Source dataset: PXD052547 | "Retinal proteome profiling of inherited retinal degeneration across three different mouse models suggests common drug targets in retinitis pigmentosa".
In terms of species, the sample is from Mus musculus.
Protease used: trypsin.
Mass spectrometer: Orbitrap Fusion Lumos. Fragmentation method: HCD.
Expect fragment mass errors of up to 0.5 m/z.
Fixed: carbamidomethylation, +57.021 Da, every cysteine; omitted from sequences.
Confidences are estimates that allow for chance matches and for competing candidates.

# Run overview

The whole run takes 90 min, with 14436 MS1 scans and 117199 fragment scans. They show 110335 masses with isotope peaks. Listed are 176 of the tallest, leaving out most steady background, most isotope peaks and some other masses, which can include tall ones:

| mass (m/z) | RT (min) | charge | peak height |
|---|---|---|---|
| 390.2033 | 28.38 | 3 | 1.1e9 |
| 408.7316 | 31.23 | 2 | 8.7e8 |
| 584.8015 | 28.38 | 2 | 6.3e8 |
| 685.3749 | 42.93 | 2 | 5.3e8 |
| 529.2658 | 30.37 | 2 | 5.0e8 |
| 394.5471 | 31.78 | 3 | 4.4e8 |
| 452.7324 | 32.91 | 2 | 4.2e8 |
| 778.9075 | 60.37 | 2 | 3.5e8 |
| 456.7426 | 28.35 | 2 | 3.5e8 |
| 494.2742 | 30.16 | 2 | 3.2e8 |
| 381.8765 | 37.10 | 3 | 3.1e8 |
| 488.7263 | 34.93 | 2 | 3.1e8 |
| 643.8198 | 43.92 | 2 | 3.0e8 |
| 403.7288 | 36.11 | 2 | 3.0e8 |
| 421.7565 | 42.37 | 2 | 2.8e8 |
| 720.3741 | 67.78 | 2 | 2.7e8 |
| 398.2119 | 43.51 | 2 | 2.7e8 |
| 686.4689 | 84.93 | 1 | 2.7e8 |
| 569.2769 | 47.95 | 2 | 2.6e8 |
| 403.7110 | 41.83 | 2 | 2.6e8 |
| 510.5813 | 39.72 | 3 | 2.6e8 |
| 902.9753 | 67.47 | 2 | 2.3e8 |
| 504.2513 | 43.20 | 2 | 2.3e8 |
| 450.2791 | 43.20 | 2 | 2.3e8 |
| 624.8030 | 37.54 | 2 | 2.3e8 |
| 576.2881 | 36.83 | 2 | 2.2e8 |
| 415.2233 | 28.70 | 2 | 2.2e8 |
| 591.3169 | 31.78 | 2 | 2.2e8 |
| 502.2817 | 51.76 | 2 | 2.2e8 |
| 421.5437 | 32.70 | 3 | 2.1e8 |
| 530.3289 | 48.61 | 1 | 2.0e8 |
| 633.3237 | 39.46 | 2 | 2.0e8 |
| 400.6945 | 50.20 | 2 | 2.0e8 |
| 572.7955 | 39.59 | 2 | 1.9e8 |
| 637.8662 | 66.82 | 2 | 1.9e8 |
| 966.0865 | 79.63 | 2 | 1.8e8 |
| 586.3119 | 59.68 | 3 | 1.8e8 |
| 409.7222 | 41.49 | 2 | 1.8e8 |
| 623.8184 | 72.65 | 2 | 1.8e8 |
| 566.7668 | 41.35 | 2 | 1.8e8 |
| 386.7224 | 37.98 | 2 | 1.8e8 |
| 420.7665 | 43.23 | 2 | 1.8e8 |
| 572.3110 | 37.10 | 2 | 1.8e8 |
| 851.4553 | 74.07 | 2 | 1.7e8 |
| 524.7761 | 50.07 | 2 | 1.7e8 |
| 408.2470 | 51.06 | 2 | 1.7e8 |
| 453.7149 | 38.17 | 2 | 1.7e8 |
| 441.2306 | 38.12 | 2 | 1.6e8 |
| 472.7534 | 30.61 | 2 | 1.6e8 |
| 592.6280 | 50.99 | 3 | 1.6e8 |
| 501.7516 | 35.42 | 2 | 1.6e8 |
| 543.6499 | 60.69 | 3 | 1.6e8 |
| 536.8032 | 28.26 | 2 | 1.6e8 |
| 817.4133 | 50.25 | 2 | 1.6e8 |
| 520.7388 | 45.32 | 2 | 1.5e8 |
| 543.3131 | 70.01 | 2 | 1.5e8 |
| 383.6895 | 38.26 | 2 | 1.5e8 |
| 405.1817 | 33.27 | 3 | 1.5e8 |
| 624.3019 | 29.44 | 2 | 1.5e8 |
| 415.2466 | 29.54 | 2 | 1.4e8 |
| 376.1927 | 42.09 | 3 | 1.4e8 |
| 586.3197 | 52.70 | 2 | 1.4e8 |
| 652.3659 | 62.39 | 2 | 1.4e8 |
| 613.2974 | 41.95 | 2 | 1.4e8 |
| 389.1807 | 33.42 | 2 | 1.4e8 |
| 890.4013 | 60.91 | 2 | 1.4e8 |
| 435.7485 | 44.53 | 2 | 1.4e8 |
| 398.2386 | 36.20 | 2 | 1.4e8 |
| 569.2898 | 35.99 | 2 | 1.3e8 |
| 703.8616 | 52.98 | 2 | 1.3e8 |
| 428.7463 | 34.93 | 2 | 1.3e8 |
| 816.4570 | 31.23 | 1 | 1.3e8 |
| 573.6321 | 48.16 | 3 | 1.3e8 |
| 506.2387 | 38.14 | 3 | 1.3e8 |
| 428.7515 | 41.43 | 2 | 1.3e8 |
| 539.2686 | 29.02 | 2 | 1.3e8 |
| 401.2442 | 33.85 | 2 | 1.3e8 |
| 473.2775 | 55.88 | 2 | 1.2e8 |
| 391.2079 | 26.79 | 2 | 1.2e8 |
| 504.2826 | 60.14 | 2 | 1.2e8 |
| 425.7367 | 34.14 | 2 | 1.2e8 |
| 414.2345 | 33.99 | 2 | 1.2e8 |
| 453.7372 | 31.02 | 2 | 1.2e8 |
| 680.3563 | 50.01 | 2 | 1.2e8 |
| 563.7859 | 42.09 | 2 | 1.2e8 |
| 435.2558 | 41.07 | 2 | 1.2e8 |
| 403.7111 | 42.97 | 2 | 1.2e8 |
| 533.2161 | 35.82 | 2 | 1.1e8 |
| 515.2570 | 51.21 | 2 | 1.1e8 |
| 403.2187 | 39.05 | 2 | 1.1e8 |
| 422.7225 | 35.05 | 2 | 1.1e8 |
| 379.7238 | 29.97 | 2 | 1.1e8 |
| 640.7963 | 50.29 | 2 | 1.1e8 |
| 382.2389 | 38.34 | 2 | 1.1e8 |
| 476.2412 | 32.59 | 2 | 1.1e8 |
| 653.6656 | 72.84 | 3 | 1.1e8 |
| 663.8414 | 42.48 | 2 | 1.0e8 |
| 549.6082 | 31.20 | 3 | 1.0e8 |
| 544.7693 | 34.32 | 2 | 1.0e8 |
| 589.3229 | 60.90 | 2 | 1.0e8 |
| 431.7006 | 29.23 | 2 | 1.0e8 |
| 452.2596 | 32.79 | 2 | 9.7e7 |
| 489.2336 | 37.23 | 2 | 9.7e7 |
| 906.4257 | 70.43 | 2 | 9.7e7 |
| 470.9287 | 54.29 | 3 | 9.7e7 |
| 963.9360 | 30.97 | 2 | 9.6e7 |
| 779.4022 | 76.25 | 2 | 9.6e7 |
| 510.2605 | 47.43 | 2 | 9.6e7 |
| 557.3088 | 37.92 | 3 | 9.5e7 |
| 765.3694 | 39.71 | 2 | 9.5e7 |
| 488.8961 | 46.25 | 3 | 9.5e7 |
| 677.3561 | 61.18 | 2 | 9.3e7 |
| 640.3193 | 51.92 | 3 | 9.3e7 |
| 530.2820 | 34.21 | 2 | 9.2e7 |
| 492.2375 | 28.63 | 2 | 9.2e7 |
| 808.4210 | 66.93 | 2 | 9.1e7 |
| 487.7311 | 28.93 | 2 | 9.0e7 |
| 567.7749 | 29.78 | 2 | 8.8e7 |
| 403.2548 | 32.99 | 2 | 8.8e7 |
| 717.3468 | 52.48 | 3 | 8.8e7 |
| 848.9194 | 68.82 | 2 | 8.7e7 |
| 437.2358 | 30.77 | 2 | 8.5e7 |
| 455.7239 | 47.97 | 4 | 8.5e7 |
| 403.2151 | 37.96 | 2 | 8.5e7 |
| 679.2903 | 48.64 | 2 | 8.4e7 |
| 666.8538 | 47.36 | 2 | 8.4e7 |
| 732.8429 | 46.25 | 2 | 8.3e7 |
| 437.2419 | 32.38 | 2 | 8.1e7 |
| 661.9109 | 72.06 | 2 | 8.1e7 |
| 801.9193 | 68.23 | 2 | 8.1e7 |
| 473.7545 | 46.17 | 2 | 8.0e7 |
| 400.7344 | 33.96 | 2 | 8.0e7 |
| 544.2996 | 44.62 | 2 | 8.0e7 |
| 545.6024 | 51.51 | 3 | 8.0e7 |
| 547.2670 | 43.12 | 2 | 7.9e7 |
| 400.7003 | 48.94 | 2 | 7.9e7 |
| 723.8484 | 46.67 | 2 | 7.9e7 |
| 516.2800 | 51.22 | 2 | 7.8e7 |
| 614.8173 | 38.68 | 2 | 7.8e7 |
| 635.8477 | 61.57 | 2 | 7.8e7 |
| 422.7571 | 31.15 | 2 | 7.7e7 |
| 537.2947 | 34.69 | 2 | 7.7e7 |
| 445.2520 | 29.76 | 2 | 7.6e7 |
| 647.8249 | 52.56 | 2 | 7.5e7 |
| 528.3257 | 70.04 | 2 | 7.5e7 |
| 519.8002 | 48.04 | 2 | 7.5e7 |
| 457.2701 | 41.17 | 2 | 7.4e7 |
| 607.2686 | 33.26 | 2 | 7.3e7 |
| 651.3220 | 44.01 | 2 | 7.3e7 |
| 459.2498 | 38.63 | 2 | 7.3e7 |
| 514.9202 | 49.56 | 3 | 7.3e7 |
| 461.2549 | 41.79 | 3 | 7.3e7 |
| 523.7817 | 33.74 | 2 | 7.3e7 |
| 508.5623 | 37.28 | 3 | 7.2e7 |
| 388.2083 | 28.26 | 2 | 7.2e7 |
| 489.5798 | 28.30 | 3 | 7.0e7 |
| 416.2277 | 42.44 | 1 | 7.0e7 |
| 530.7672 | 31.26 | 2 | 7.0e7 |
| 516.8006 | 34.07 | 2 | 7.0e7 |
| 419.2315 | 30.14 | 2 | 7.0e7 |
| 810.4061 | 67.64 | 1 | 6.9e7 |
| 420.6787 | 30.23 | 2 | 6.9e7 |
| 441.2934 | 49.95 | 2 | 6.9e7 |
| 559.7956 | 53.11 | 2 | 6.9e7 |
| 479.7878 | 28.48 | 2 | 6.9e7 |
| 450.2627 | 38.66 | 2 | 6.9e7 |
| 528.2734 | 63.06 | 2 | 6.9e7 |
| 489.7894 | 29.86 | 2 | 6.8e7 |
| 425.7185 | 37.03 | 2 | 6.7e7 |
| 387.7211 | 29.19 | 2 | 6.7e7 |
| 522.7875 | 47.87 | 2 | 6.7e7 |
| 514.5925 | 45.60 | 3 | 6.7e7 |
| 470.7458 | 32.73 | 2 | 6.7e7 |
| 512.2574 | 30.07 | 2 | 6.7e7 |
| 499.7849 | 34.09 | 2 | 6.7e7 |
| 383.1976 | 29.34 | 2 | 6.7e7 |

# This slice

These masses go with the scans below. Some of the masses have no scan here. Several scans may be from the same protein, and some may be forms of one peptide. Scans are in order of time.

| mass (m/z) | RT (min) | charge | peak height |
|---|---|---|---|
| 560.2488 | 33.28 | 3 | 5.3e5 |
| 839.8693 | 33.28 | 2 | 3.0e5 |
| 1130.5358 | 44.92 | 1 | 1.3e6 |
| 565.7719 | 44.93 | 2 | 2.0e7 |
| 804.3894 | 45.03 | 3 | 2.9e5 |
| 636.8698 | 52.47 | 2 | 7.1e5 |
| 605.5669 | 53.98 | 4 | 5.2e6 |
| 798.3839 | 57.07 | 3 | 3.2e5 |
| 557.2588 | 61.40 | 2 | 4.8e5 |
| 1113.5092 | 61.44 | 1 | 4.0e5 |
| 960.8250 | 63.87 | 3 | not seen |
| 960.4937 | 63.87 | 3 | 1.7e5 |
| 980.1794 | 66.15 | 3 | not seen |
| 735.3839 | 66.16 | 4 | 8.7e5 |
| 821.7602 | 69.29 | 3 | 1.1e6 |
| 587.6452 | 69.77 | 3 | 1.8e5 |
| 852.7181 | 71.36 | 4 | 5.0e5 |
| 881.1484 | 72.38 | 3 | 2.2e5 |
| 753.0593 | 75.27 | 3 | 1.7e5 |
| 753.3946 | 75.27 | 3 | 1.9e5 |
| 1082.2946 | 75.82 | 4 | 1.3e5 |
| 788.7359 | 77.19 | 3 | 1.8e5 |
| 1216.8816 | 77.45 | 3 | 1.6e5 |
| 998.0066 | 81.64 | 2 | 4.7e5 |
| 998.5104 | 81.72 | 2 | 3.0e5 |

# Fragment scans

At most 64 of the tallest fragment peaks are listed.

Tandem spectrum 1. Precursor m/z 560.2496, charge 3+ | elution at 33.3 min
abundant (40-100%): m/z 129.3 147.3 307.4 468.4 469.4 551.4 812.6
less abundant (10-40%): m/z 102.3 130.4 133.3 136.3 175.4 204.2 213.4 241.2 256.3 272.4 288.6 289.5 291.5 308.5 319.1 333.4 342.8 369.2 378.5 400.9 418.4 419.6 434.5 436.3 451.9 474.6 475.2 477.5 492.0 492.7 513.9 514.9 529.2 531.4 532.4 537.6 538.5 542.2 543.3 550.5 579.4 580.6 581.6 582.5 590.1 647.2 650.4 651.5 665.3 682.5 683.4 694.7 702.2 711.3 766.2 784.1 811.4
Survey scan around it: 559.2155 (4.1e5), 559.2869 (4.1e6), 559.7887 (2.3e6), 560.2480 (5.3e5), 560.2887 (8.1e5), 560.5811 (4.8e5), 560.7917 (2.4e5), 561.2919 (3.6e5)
Proposed sequence: EEQIHFSNDSNSSGK (0.99)
Protein: Microtubule-associated protein (Map4, E9PZ43)
Assignments:
147.3 → y1+
204.2 → y2+
241.2 → b2-H2O+
369.2 → b3-H2O+
436.3 → b7++
475.2 → y5-NH3+
579.4 → y6+
651.5 → b11++
694.7 → b12++

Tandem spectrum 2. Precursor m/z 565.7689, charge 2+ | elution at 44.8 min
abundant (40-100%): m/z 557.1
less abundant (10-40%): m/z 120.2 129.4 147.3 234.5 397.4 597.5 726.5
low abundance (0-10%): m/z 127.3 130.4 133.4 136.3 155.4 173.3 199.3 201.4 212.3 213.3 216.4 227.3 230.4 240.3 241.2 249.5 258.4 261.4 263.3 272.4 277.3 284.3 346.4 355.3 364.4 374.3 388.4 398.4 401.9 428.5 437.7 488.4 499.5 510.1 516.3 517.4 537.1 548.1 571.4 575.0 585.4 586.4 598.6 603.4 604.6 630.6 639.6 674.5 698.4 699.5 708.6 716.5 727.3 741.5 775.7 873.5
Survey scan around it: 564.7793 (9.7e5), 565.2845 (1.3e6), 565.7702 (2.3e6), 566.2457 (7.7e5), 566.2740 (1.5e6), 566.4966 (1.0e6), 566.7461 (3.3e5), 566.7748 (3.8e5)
Proposed sequence: QEFESIYSK (0.99)
Protein: Recoverin (Rcvrn, P34057)
Assignments:
120.2 → F immonium
129.4 → y1-H2O+
136.3 → Y immonium
147.3 → y1+
216.4 → y2-H2O+
230.4 → a2+
234.5 → y2+
240.3 → b2-H2O+
241.2 → b2-NH3+
258.4 → b2+
388.4 → b3-NH3+
397.4 → y3+
398.4 → y3+ 13C
437.7 → y7++
517.4 → b4-NH3+
557.1 → precursor-H2O++
597.5 → y5+
598.6 → y5+ 13C
603.4 → b5-H2O+
708.6 → y6-H2O+
716.5 → b6-H2O+
726.5 → y6+
727.3 → y6+ 13C

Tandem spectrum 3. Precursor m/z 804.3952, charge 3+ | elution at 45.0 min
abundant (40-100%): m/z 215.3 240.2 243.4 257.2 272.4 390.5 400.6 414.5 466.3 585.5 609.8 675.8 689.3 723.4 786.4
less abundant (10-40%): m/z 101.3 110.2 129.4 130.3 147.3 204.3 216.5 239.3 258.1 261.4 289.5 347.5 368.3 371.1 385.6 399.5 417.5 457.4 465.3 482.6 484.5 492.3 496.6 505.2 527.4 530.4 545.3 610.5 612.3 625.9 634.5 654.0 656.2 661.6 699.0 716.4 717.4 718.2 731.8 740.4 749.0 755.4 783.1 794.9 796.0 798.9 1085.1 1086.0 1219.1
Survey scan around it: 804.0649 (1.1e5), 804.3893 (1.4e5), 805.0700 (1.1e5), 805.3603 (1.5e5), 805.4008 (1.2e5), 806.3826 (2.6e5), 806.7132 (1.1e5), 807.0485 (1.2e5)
Proposed sequence: LEQQCQQQQQQ(deam)VEGLTHSLK (0.20); or LEQQCQQQQQ(deam)QVEGLTHSLK (0.20); or LEQQCQQQ(deam)QQQVEGLTHSLK (0.15); or LEQQCQQQQ(deam)QQVEGLTHSLK (0.15)
Too few site-determining ions to place the modification firmly.
Protein: Nuclear mitotic apparatus protein 1 (Numa1, E9Q7G0), if the peptide is right
Assignments under the best match:
110.2 → H immonium
147.3 → y1+
215.3 → a2+
347.5 → y3+
414.5 → y11+++
457.4 → y12+++
484.5 → y4+
585.5 → y5+
749.0 → y13++
755.4 → y7+ or b12-H2O++
798.9 → precursor-H2O+++
1085.1 → y18++

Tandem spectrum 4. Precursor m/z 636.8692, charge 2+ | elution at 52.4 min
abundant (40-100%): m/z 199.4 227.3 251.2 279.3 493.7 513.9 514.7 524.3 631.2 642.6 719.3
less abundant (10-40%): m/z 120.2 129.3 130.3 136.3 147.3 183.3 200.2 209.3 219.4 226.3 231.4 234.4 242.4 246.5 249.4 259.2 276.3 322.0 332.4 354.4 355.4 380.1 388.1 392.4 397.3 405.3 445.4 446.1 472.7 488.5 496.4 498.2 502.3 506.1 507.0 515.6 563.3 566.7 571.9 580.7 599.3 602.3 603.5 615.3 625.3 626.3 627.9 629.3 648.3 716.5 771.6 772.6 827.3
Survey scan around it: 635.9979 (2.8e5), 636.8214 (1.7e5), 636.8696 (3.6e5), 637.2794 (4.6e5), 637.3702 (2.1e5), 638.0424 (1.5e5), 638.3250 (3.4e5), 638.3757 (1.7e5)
Proposed sequence: LIQFEPQK(carb)VK (0.85)
Protein: Recoverin (Rcvrn, P34057)
Assignments:
120.2 → F immonium
129.3 → y1-H2O+
147.3 → y1+
199.4 → a2+
209.3 → b2-H2O+
227.3 → b2+
322.0 → y5++
355.4 → b3+
502.3 → b4+
524.3 → y8++
580.7 → y9++
627.9 → precursor-H2O++
631.2 → b5+
642.6 → y5+
771.6 → y6+

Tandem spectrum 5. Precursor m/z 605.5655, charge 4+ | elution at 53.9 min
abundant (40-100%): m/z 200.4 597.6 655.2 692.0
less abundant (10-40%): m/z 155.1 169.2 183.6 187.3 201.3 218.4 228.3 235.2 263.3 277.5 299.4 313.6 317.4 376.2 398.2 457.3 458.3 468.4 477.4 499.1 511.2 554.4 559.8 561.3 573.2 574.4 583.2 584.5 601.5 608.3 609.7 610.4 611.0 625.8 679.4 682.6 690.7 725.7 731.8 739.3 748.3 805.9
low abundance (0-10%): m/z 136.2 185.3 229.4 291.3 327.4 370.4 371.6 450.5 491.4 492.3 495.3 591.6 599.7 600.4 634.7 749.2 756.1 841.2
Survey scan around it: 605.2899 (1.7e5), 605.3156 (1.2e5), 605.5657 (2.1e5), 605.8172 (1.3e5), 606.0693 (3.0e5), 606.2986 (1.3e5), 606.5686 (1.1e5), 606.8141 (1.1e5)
Proposed sequence: NIDNPAIADIYTEHAHQ(deam)VVVAK (0.85)
Protein: WD repeat-containing protein 1 (Wdr1, O88342)
Assignments:
136.2 → Y immonium
200.4 → a2+ or y2-H2O+
218.4 → y2+
228.3 → b2+
299.4 → y3-H2O+
317.4 → y3+
457.3 → b4+
458.3 → b4+ 13C
554.4 → b5+
610.4 → y11++
625.8 → b6+
655.2 → y18+++
692.0 → y12++

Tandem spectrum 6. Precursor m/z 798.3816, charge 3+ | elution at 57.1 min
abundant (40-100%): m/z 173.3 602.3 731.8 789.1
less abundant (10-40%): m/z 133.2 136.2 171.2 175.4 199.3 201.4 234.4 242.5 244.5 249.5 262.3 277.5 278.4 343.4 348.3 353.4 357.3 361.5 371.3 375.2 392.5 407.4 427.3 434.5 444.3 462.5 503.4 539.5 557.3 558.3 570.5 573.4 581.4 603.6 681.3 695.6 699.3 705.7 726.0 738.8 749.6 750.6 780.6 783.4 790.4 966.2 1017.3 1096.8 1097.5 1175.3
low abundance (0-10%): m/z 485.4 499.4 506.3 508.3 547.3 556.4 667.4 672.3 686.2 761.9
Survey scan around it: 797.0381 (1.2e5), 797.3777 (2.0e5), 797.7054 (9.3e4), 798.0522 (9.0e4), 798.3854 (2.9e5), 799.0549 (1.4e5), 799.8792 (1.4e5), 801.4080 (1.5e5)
Proposed sequence: SICTLQITDTTGSHQ(deam)FPAMQR (0.75); or SICTLQITDTTGSHQFPAMQ(deam)R (0.15)
Too few site-determining ions to place the modification firmly.
Protein: GTP-binding protein Di-Ras2 (Diras2, Q5PR73)
Assignments under the best match:
173.3 → a2+
175.4 → y1+
201.4 → b2+
343.4 → b3-H2O+
361.5 → b3+
434.5 → y3+
444.3 → b4-H2O+
462.5 → b4+
602.3 → y5+
731.8 → y6-H2O+ or y19+++
749.6 → y6+
750.6 → y6+ 13C
1017.3 → y18++
1097.5 → y19++

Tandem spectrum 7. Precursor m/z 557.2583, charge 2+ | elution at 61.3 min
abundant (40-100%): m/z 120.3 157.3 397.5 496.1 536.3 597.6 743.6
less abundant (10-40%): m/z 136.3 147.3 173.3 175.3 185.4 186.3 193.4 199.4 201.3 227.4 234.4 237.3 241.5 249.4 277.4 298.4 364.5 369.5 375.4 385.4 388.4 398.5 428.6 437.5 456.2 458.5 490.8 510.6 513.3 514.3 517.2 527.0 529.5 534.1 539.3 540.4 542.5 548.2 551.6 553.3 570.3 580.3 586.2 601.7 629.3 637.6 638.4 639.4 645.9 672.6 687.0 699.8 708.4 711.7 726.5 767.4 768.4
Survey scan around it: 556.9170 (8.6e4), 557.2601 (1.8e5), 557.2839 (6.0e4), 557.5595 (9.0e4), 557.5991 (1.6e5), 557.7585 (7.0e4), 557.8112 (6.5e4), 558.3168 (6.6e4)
Against scan 2, the neutral mass is about 17.02 Da lighter. Shared peaks include that scan's y1+, y2+, y3+, y5+, y6+ and y7++.
Proposed sequence: (pyro)-QEFESIYSK (0.99)
Protein: Recoverin (Rcvrn, P34057)
Assignments:
120.3 → F immonium
136.3 → Y immonium
147.3 → y1+
234.4 → y2+
388.4 → b3+
397.5 → y3+
398.5 → y3+ 13C
437.5 → y7++
510.6 → y4+
597.6 → y5+
726.5 → y6+

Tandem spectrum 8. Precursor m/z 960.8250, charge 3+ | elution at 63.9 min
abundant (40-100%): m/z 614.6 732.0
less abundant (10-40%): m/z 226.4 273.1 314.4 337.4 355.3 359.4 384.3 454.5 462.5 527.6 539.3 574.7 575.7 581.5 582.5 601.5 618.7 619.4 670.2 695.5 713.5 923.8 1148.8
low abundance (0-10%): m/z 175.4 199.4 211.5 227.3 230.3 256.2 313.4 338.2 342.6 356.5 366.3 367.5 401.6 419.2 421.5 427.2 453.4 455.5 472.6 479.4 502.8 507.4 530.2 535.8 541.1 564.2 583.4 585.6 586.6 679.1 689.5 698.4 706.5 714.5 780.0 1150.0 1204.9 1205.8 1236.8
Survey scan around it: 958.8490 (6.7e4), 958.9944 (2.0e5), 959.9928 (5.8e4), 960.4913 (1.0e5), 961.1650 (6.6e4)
Proposed sequence: GLTTVFSGSGQPASQPESPQPLVSPAPSR as its M+1 isotope (0.75); or GLTTVFSGSGQPASQPESPQ(deam)PLVSPAPSR (0.10)
A deamidated peptide is hard to tell from a heavier isotope of the unmodified one.
Protein: Espin (Espn, Q9ET47)
Assignments under the best match:
175.4 → y1+
355.3 → b4-H2O+
359.4 → y3+
454.5 → b5-H2O+ or b10++
462.5 → y9++
472.6 → b5+
527.6 → y5+
601.5 → b6-H2O+
614.6 → y6+
618.7 → y12++
619.4 → b6+
695.5 → y7-H2O+
706.5 → b7+
713.5 → y7+
714.5 → y7+ 13C
923.8 → y9+
1148.8 → y11+
1150.0 → y11+ 13C
1204.9 → y24++

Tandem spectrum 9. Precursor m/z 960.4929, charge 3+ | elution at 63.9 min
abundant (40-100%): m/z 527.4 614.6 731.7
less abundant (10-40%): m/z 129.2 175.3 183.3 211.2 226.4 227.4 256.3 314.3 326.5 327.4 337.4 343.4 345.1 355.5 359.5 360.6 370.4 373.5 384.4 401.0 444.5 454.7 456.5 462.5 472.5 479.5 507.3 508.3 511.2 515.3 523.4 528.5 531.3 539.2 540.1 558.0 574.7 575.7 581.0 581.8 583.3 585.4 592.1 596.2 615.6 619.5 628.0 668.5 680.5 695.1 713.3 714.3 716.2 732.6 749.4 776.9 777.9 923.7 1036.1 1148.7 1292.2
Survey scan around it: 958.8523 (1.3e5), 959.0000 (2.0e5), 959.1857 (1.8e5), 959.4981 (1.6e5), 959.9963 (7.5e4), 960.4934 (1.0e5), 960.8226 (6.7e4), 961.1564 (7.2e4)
Proposed sequence: GLTTVFSGSGQPASQPESPQPLVSPAPSR (0.90)
Protein: Espin (Espn, Q9ET47)
Assignments:
175.3 → y1+
359.5 → y3+
462.5 → y9++
472.5 → b5+
527.4 → y5+
528.5 → y5+ 13C
614.6 → y6+
615.6 → y6+ 13C
619.5 → b6+
731.7 → y14++
923.7 → y9+
1148.7 → y11+

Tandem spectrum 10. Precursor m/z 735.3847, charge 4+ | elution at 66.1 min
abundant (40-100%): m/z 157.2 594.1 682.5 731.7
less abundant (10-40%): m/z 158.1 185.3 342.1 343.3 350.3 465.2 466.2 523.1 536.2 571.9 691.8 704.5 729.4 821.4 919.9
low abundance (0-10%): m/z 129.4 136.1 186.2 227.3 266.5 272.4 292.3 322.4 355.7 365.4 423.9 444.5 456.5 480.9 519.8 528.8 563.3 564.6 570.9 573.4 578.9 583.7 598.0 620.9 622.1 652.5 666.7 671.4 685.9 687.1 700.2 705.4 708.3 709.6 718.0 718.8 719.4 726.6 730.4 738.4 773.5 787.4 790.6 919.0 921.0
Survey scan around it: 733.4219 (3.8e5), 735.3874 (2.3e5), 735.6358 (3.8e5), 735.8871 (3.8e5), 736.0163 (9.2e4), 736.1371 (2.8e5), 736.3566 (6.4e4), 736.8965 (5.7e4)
Proposed sequence: ALSECYHLSVPPAVNLVDKYPELPAR (0.75)
Protein: Microtubule-associated protein (Map4, E9PZ43), if the peptide is right
Assignments:
136.1 → Y immonium
157.2 → a2+ or y1-H2O+
185.3 → b2+
272.4 → b3+
342.1 → y6++
456.5 → y4+
594.1 → y16+++
682.5 → y6+
704.5 → b13-H2O++
708.3 → y12++

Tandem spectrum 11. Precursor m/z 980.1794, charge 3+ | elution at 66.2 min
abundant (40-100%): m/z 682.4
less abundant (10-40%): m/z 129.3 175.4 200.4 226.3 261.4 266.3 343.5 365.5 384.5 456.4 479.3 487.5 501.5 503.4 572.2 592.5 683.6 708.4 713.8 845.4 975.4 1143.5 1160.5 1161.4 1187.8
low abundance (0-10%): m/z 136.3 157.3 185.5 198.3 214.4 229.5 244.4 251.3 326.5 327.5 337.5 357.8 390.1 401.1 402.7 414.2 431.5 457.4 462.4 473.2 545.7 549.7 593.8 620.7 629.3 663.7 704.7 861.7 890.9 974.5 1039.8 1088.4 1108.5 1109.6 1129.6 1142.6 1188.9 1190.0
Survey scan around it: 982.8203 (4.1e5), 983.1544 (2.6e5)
Proposed sequence: ALSECYHLSVPPAVNLVDKYPELPAR (0.99)
Protein: Microtubule-associated protein (Map4, E9PZ43)
Assignments:
136.3 → Y immonium
175.4 → y1+
244.4 → a3+
343.5 → y3+
431.5 → b7++
456.4 → y4+
457.4 → y4+ 13C
487.5 → y8++
682.4 → y6+
683.6 → y6+ 13C
713.8 → b13++
845.4 → y7+
1039.8 → y19++
1108.5 → y20++
1142.6 → b10-H2O+
1160.5 → b10+
1161.4 → b10+ 13C
1187.8 → y10+
1188.9 → y10+ 13C
1190.0 → y21++

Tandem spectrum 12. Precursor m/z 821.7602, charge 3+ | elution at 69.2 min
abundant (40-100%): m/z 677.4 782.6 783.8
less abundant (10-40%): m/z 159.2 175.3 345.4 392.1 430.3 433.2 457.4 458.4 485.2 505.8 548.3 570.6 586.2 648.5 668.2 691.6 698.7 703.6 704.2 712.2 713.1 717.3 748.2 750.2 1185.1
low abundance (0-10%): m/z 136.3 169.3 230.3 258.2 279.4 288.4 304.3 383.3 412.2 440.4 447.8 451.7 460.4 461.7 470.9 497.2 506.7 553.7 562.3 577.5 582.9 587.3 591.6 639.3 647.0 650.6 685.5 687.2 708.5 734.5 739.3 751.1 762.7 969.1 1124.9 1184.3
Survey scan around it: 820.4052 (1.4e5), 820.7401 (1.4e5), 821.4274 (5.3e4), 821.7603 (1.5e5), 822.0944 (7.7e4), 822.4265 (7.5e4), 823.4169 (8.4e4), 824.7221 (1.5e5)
Proposed sequence: QIEGHTICALGDGAAWPVQGLIR as its M+1 isotope (0.85)
Protein: NADH dehydrogenase [ubiquinone] flavoprotein 1, mitochondrial (Ndufv1, Q91YT0)
Assignments:
159.2 → W immonium
175.3 → y1+
288.4 → y2+
383.3 → y3-H2O+
392.1 → y7++
440.4 → y4-H2O+
458.4 → y4+
485.2 → y8++
505.8 → b9++
548.3 → b5-NH3+
562.3 → b10++
648.5 → b12++ or b6-H2O+
685.5 → y6+
703.6 → b14-H2O++
712.2 → b14++
748.2 → b15++
762.7 → y15++
782.6 → y7+

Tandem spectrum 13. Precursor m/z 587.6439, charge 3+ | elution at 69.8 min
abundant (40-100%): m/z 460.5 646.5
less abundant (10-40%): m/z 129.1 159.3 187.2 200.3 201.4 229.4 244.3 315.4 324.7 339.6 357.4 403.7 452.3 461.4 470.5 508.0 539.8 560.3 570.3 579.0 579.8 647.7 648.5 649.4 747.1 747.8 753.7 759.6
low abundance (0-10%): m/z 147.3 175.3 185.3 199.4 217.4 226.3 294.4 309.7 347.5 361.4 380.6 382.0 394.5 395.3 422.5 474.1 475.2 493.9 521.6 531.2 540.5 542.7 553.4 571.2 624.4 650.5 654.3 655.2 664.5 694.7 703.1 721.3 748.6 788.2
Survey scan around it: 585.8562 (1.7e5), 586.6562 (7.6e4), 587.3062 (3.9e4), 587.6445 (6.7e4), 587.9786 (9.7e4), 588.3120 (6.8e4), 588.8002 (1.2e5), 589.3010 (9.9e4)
Proposed sequence: AATIIATSEGSLWGLDR (0.99)
Protein: cAMP-dependent protein kinase type II-alpha regulatory subunit (Prkar2a, P12367)
Assignments:
159.3 → W immonium
175.3 → y1+
244.3 → b3+
357.4 → b4+
380.6 → y6++
460.5 → y4+
461.4 → y4+ 13C
470.5 → b5+
646.5 → y5+
647.7 → y5+ 13C
703.1 → y13++
759.6 → y6+

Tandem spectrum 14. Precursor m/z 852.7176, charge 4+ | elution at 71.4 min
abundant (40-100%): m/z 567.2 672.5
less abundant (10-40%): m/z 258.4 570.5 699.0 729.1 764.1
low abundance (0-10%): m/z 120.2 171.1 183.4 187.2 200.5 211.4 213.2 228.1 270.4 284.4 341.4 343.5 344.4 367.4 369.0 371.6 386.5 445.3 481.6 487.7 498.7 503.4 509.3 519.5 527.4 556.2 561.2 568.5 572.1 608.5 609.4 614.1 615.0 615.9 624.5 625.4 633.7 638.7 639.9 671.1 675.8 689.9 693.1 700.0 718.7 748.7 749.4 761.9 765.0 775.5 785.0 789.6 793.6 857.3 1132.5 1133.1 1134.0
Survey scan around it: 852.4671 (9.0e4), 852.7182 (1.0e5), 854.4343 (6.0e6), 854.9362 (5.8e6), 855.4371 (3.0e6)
Proposed sequence: unknown

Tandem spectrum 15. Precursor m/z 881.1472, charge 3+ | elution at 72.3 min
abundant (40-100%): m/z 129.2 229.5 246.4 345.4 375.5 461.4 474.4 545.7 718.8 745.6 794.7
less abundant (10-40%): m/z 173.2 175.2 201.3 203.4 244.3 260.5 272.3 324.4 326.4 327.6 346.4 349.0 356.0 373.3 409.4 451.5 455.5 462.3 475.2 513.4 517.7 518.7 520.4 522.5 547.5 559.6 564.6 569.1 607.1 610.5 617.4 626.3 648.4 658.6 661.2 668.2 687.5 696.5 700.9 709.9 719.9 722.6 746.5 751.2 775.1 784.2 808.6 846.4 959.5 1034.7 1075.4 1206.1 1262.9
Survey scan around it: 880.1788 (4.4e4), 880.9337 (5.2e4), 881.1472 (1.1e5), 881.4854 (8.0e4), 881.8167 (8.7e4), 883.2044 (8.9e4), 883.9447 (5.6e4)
Proposed sequence: TAVKPTPIILTDQGMDLTSLAVEAR as its M+1 isotope (0.85)
Protein: Protein bassoon (Bsn, O88737)
Assignments:
173.2 → b2+
175.2 → y1+
244.3 → a3+
246.4 → y2+
272.3 → b3+
375.5 → y3+
461.4 → b9++
474.4 → y4+
545.7 → y5+
626.3 → b12++
658.6 → y6+
718.8 → b14++
745.6 → y7+
746.5 → y7+ 13C
775.1 → b15-H2O++
784.2 → b15++
808.6 → b8+
959.5 → y9+
1034.7 → b10+
1075.4 → b21-H2O++
1262.9 → y12+

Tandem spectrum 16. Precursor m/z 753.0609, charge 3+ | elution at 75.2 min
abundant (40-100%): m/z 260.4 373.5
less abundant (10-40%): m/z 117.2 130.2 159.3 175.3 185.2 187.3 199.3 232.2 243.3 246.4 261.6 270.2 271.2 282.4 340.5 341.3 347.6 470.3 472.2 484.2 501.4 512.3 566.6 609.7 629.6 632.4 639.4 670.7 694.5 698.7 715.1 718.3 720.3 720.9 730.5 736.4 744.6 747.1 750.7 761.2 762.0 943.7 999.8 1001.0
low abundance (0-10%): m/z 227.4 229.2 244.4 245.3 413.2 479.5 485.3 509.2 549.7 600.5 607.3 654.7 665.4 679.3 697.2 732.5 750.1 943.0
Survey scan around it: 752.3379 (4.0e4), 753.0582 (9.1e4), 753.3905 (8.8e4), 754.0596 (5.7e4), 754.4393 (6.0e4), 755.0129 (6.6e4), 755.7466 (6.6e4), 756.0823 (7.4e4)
Proposed sequence: VCLVQGTAEALNAVHSFIAEK (0.98)
Protein: RNA-binding protein Nova-2 (Nova2, A0A1W2P872)
Assignments:
260.4 → b2+
347.6 → y3+
373.5 → b3+
600.5 → b5+
694.5 → y6+
715.1 → y13++
750.7 → y14++
999.8 → y19++

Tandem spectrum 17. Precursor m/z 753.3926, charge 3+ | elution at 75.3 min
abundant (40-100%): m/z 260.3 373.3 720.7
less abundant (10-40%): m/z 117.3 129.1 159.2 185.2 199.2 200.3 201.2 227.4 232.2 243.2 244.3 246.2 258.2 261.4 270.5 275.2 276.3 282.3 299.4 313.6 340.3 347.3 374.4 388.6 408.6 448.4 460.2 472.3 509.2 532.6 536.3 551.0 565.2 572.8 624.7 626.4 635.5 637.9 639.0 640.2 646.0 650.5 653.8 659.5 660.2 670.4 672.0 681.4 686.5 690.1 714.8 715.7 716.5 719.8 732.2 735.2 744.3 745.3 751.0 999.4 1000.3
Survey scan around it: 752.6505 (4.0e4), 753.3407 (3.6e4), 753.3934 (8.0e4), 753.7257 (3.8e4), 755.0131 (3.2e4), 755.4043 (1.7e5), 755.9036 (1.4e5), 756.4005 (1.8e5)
Proposed sequence: VCLVQGTAEALNAVHSFIAEK as its M+1 isotope (0.55)
Protein: RNA-binding protein Nova-2 (Nova2, A0A1W2P872), if the peptide is right
Assignments:
232.2 → a2+
258.2 → y2-H2O+
260.3 → b2+
276.3 → y2+
347.3 → y3+
373.3 → b3+
374.4 → b3+ 13C
460.2 → y4+
472.3 → b4+
650.5 → y12++

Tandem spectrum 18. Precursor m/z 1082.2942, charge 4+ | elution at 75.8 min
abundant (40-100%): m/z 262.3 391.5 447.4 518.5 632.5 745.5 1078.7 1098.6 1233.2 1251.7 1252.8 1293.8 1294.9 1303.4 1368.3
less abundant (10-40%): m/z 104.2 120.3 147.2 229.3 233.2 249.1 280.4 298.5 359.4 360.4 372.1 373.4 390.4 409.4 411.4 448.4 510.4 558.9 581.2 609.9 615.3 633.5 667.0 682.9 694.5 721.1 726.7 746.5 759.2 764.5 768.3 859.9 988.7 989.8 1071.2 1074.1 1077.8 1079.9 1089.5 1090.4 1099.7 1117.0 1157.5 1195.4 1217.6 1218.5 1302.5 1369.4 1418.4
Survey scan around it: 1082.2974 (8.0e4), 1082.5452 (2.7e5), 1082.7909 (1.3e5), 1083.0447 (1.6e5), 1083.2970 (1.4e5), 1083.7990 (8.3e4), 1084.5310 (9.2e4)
Proposed sequence: SPLLVAITHPDPTSEHLPTTSPPITMVEFTQENLNAGQDK (0.99)
Protein: Microtubule-associated protein (Map4, E9PZ43)
Assignments:
104.2 → M immonium
120.3 → F immonium
147.2 → y1+
262.3 → y2+
280.4 → b3-H2O+
298.5 → b3+
373.4 → y3-NH3+ or y7++
390.4 → y3+
411.4 → b4+
447.4 → y4+
448.4 → y4+ 13C
510.4 → b5+
518.5 → y5+
558.9 → y10++
632.5 → y6+
633.5 → y6+ 13C
694.5 → b7+
745.5 → y7+
746.5 → y7+ 13C
988.7 → y9+
989.8 → y9+ 13C
1071.2 → b30+++
1089.5 → b21-H2O++
1098.6 → b21++
1195.4 → b23++
1217.6 → y11+
1251.7 → b24++
1302.5 → b25++

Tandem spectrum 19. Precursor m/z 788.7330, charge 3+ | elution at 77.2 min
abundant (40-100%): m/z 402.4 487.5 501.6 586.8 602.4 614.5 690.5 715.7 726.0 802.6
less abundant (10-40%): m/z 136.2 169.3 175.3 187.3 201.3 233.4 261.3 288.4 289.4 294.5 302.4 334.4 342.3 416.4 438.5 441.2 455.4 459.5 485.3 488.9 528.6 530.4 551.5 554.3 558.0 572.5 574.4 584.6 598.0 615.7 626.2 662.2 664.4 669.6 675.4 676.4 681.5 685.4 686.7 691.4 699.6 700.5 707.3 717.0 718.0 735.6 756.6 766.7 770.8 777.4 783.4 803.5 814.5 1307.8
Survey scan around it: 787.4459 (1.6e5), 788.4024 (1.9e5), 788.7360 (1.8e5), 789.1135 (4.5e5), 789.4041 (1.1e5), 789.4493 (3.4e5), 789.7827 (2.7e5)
Proposed sequence: M(ox)LPTIIADNAGYDSADLVAQLR as its M+1 isotope (0.75); or M(ox)LPTIIADN(deam)AGYDSADLVAQLR (0.15)
Protein: T-complex protein 1 subunit beta (Cct2, P80314)
Assignments under the best match:
136.2 → Y immonium
175.3 → y1+
233.4 → a2+
261.3 → b2+
288.4 → y2+
416.4 → y3+
459.5 → b4+
487.5 → y4+
572.5 → b5+
586.8 → y5+
626.2 → y11++
685.4 → b6+
699.6 → y6+
700.5 → y6+ 13C
756.6 → b7+
766.7 → b15-H2O++
814.5 → y7+
1307.8 → y12+

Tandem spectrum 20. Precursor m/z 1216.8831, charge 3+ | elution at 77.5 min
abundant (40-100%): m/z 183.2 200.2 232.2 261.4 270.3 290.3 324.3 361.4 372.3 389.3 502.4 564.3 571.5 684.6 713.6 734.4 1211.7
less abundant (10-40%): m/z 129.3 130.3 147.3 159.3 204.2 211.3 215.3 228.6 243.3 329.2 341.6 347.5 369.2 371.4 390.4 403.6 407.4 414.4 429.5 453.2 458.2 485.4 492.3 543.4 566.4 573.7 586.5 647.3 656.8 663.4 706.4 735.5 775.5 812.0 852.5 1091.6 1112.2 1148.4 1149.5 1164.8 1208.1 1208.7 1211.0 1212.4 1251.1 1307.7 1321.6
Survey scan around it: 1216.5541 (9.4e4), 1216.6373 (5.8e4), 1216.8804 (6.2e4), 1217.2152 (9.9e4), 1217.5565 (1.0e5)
Proposed sequence: ACEPIIQNFCHDVADNQIDSGDLMECLIQNK as its M+1 isotope (0.75)
Protein: Golgi apparatus protein 1 (Glg1, Q61543), if the peptide is right
Assignments:
129.3 → y1-H2O+
147.3 → y1+
204.2 → a2+
232.2 → b2+
243.3 → y2-H2O+
261.4 → y2+
361.4 → b3+
371.4 → y3-H2O+
389.3 → y3+
390.4 → y3+ 13C
458.2 → b4+
485.4 → y4-NH3+
502.4 → y4+
543.4 → a5+
571.5 → b5+
684.6 → b6+
775.5 → y6+
1112.2 → b19-H2O++
1164.8 → b20++
1208.1 → y21++
1211.0 → precursor-H2O+++

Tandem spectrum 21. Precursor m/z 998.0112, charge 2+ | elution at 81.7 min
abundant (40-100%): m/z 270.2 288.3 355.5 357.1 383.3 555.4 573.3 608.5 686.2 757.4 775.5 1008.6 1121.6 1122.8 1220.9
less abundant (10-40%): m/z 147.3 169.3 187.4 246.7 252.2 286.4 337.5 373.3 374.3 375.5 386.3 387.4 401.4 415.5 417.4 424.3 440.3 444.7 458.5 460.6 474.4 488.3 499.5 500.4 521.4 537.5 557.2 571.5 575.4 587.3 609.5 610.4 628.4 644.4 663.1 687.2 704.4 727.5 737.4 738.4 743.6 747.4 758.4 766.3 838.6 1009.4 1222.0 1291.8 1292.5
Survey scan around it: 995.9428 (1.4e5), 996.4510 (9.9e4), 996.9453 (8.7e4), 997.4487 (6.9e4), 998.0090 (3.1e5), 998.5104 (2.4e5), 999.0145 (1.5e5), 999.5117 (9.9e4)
Proposed sequence: EGTIGDMAVLGITESFQVK (0.99)
Protein: T-complex protein 1 subunit beta (Cct2, P80314)
Assignments:
147.3 → y1+
169.3 → b2-H2O+
270.2 → b3-H2O+
288.3 → b3+
373.3 → a4+
374.3 → y3+
383.3 → b4-H2O+
401.4 → b4+
440.3 → b5-H2O+
521.4 → y4+
555.4 → b6-H2O+
573.3 → b6+
608.5 → y5+
609.5 → y5+ 13C
704.4 → b7+
737.4 → y6+
738.4 → y6+ 13C
747.4 → a8+
757.4 → b8-H2O+
758.4 → b8-H2O+ 13C
775.5 → b8+
838.6 → y7+
1008.6 → y9+
1009.4 → y9+ 13C
1121.6 → y10+
1220.9 → y11+
1222.0 → y11+ 13C
1291.8 → y12+

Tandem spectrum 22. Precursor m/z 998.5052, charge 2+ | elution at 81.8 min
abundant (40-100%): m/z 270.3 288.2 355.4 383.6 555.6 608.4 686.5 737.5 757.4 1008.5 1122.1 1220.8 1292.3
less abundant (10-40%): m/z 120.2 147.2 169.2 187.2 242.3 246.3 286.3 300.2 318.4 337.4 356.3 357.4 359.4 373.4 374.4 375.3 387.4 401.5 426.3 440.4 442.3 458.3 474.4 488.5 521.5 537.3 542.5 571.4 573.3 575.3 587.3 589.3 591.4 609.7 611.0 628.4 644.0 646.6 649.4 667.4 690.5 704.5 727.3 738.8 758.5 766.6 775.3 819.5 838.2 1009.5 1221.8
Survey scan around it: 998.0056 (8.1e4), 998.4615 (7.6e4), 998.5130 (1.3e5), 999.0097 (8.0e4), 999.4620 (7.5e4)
Proposed sequence: EGTIGDMAVLGITESFQVK as its M+1 isotope (0.80)
Protein: T-complex protein 1 subunit beta (Cct2, P80314), if the peptide is right
Assignments:
120.2 → F immonium
147.2 → y1+
169.2 → b2-H2O+
187.2 → b2+
246.3 → y2+
270.3 → b3-H2O+
288.2 → b3+
373.4 → a4+
374.4 → y3+
401.5 → b4+
440.4 → b5-H2O+
458.3 → b5+
521.5 → y4+
573.3 → b6+
591.4 → y5-NH3+
608.4 → y5+
611.0 → y11++
646.6 → y12++
704.5 → b7+
737.5 → y6+
757.4 → b8-H2O+
758.5 → b8-H2O+ 13C
775.3 → b8+
1008.5 → y9+
1009.5 → y9+ 13C
1220.8 → y11+
1221.8 → y11+ 13C

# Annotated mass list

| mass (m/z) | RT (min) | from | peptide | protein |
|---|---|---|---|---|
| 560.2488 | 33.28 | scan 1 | EEQIHFSNDSNSSGK | Map4 |
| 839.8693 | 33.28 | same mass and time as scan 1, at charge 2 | EEQIHFSNDSNSSGK | Map4 |
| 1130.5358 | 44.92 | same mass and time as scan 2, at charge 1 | QEFESIYSK | Rcvrn |
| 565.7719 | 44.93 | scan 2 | QEFESIYSK | Rcvrn |
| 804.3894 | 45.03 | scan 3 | LEQQCQQQQQQ(deam)VEGLTHSLK (only a guess) | Numa1, if the peptide is right |
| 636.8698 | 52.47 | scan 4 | LIQFEPQK(carb)VK | Rcvrn |
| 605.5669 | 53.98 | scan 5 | NIDNPAIADIYTEHAHQ(deam)VVVAK | Wdr1 |
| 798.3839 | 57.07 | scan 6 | SICTLQITDTTGSHQ(deam)FPAMQR (site uncertain) | Diras2 |
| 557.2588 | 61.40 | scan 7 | (pyro)-QEFESIYSK | Rcvrn |
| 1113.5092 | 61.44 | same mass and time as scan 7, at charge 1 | (pyro)-QEFESIYSK | Rcvrn |
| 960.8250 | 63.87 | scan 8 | GLTTVFSGSGQPASQPESPQPLVSPAPSR as its M+1 isotope (uncertain) | Espn |
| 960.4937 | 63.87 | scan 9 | GLTTVFSGSGQPASQPESPQPLVSPAPSR | Espn |
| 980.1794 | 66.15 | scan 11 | ALSECYHLSVPPAVNLVDKYPELPAR | Map4 |
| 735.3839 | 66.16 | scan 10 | ALSECYHLSVPPAVNLVDKYPELPAR (uncertain) | Map4, if the peptide is right |
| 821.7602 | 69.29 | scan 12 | QIEGHTICALGDGAAWPVQGLIR as its M+1 isotope | Ndufv1 |
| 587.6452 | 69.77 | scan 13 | AATIIATSEGSLWGLDR | Prkar2a |
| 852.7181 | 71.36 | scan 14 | no label | - |
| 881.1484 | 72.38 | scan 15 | TAVKPTPIILTDQGMDLTSLAVEAR as its M+1 isotope | Bsn |
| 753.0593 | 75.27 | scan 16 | VCLVQGTAEALNAVHSFIAEK | Nova2 |
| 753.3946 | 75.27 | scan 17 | VCLVQGTAEALNAVHSFIAEK as its M+1 isotope (uncertain) | Nova2, if the peptide is right |
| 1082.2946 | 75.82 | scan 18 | SPLLVAITHPDPTSEHLPTTSPPITMVEFTQENLNAGQDK | Map4 |
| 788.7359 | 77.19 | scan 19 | M(ox)LPTIIADNAGYDSADLVAQLR as its M+1 isotope (modification uncertain) | Cct2 |
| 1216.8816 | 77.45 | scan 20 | ACEPIIQNFCHDVADNQIDSGDLMECLIQNK as its M+1 isotope (uncertain) | Glg1, if the peptide is right |
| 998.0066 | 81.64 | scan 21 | EGTIGDMAVLGITESFQVK | Cct2 |
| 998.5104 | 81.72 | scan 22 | EGTIGDMAVLGITESFQVK as its M+1 isotope (uncertain) | Cct2, if the peptide is right |

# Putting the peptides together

- Scans 1, 11 and 18: 3 peptides of Microtubule-associated protein (Map4, E9PZ43). These scans cover residues 230-269, 296-321 and 393-407 of its 933 residues. Scan 10 may belong here too.
- Scans 2, 4 and 7: 2 peptides of Recoverin (Rcvrn, P34057). These scans cover residues 47-55 and 185-194 of its 202 residues.
- Scans 19 and 21: 2 peptides of T-complex protein 1 subunit beta (Cct2, P80314). These scans cover residues 445-466 and 482-500 of its 535 residues. Scan 22 may belong here too.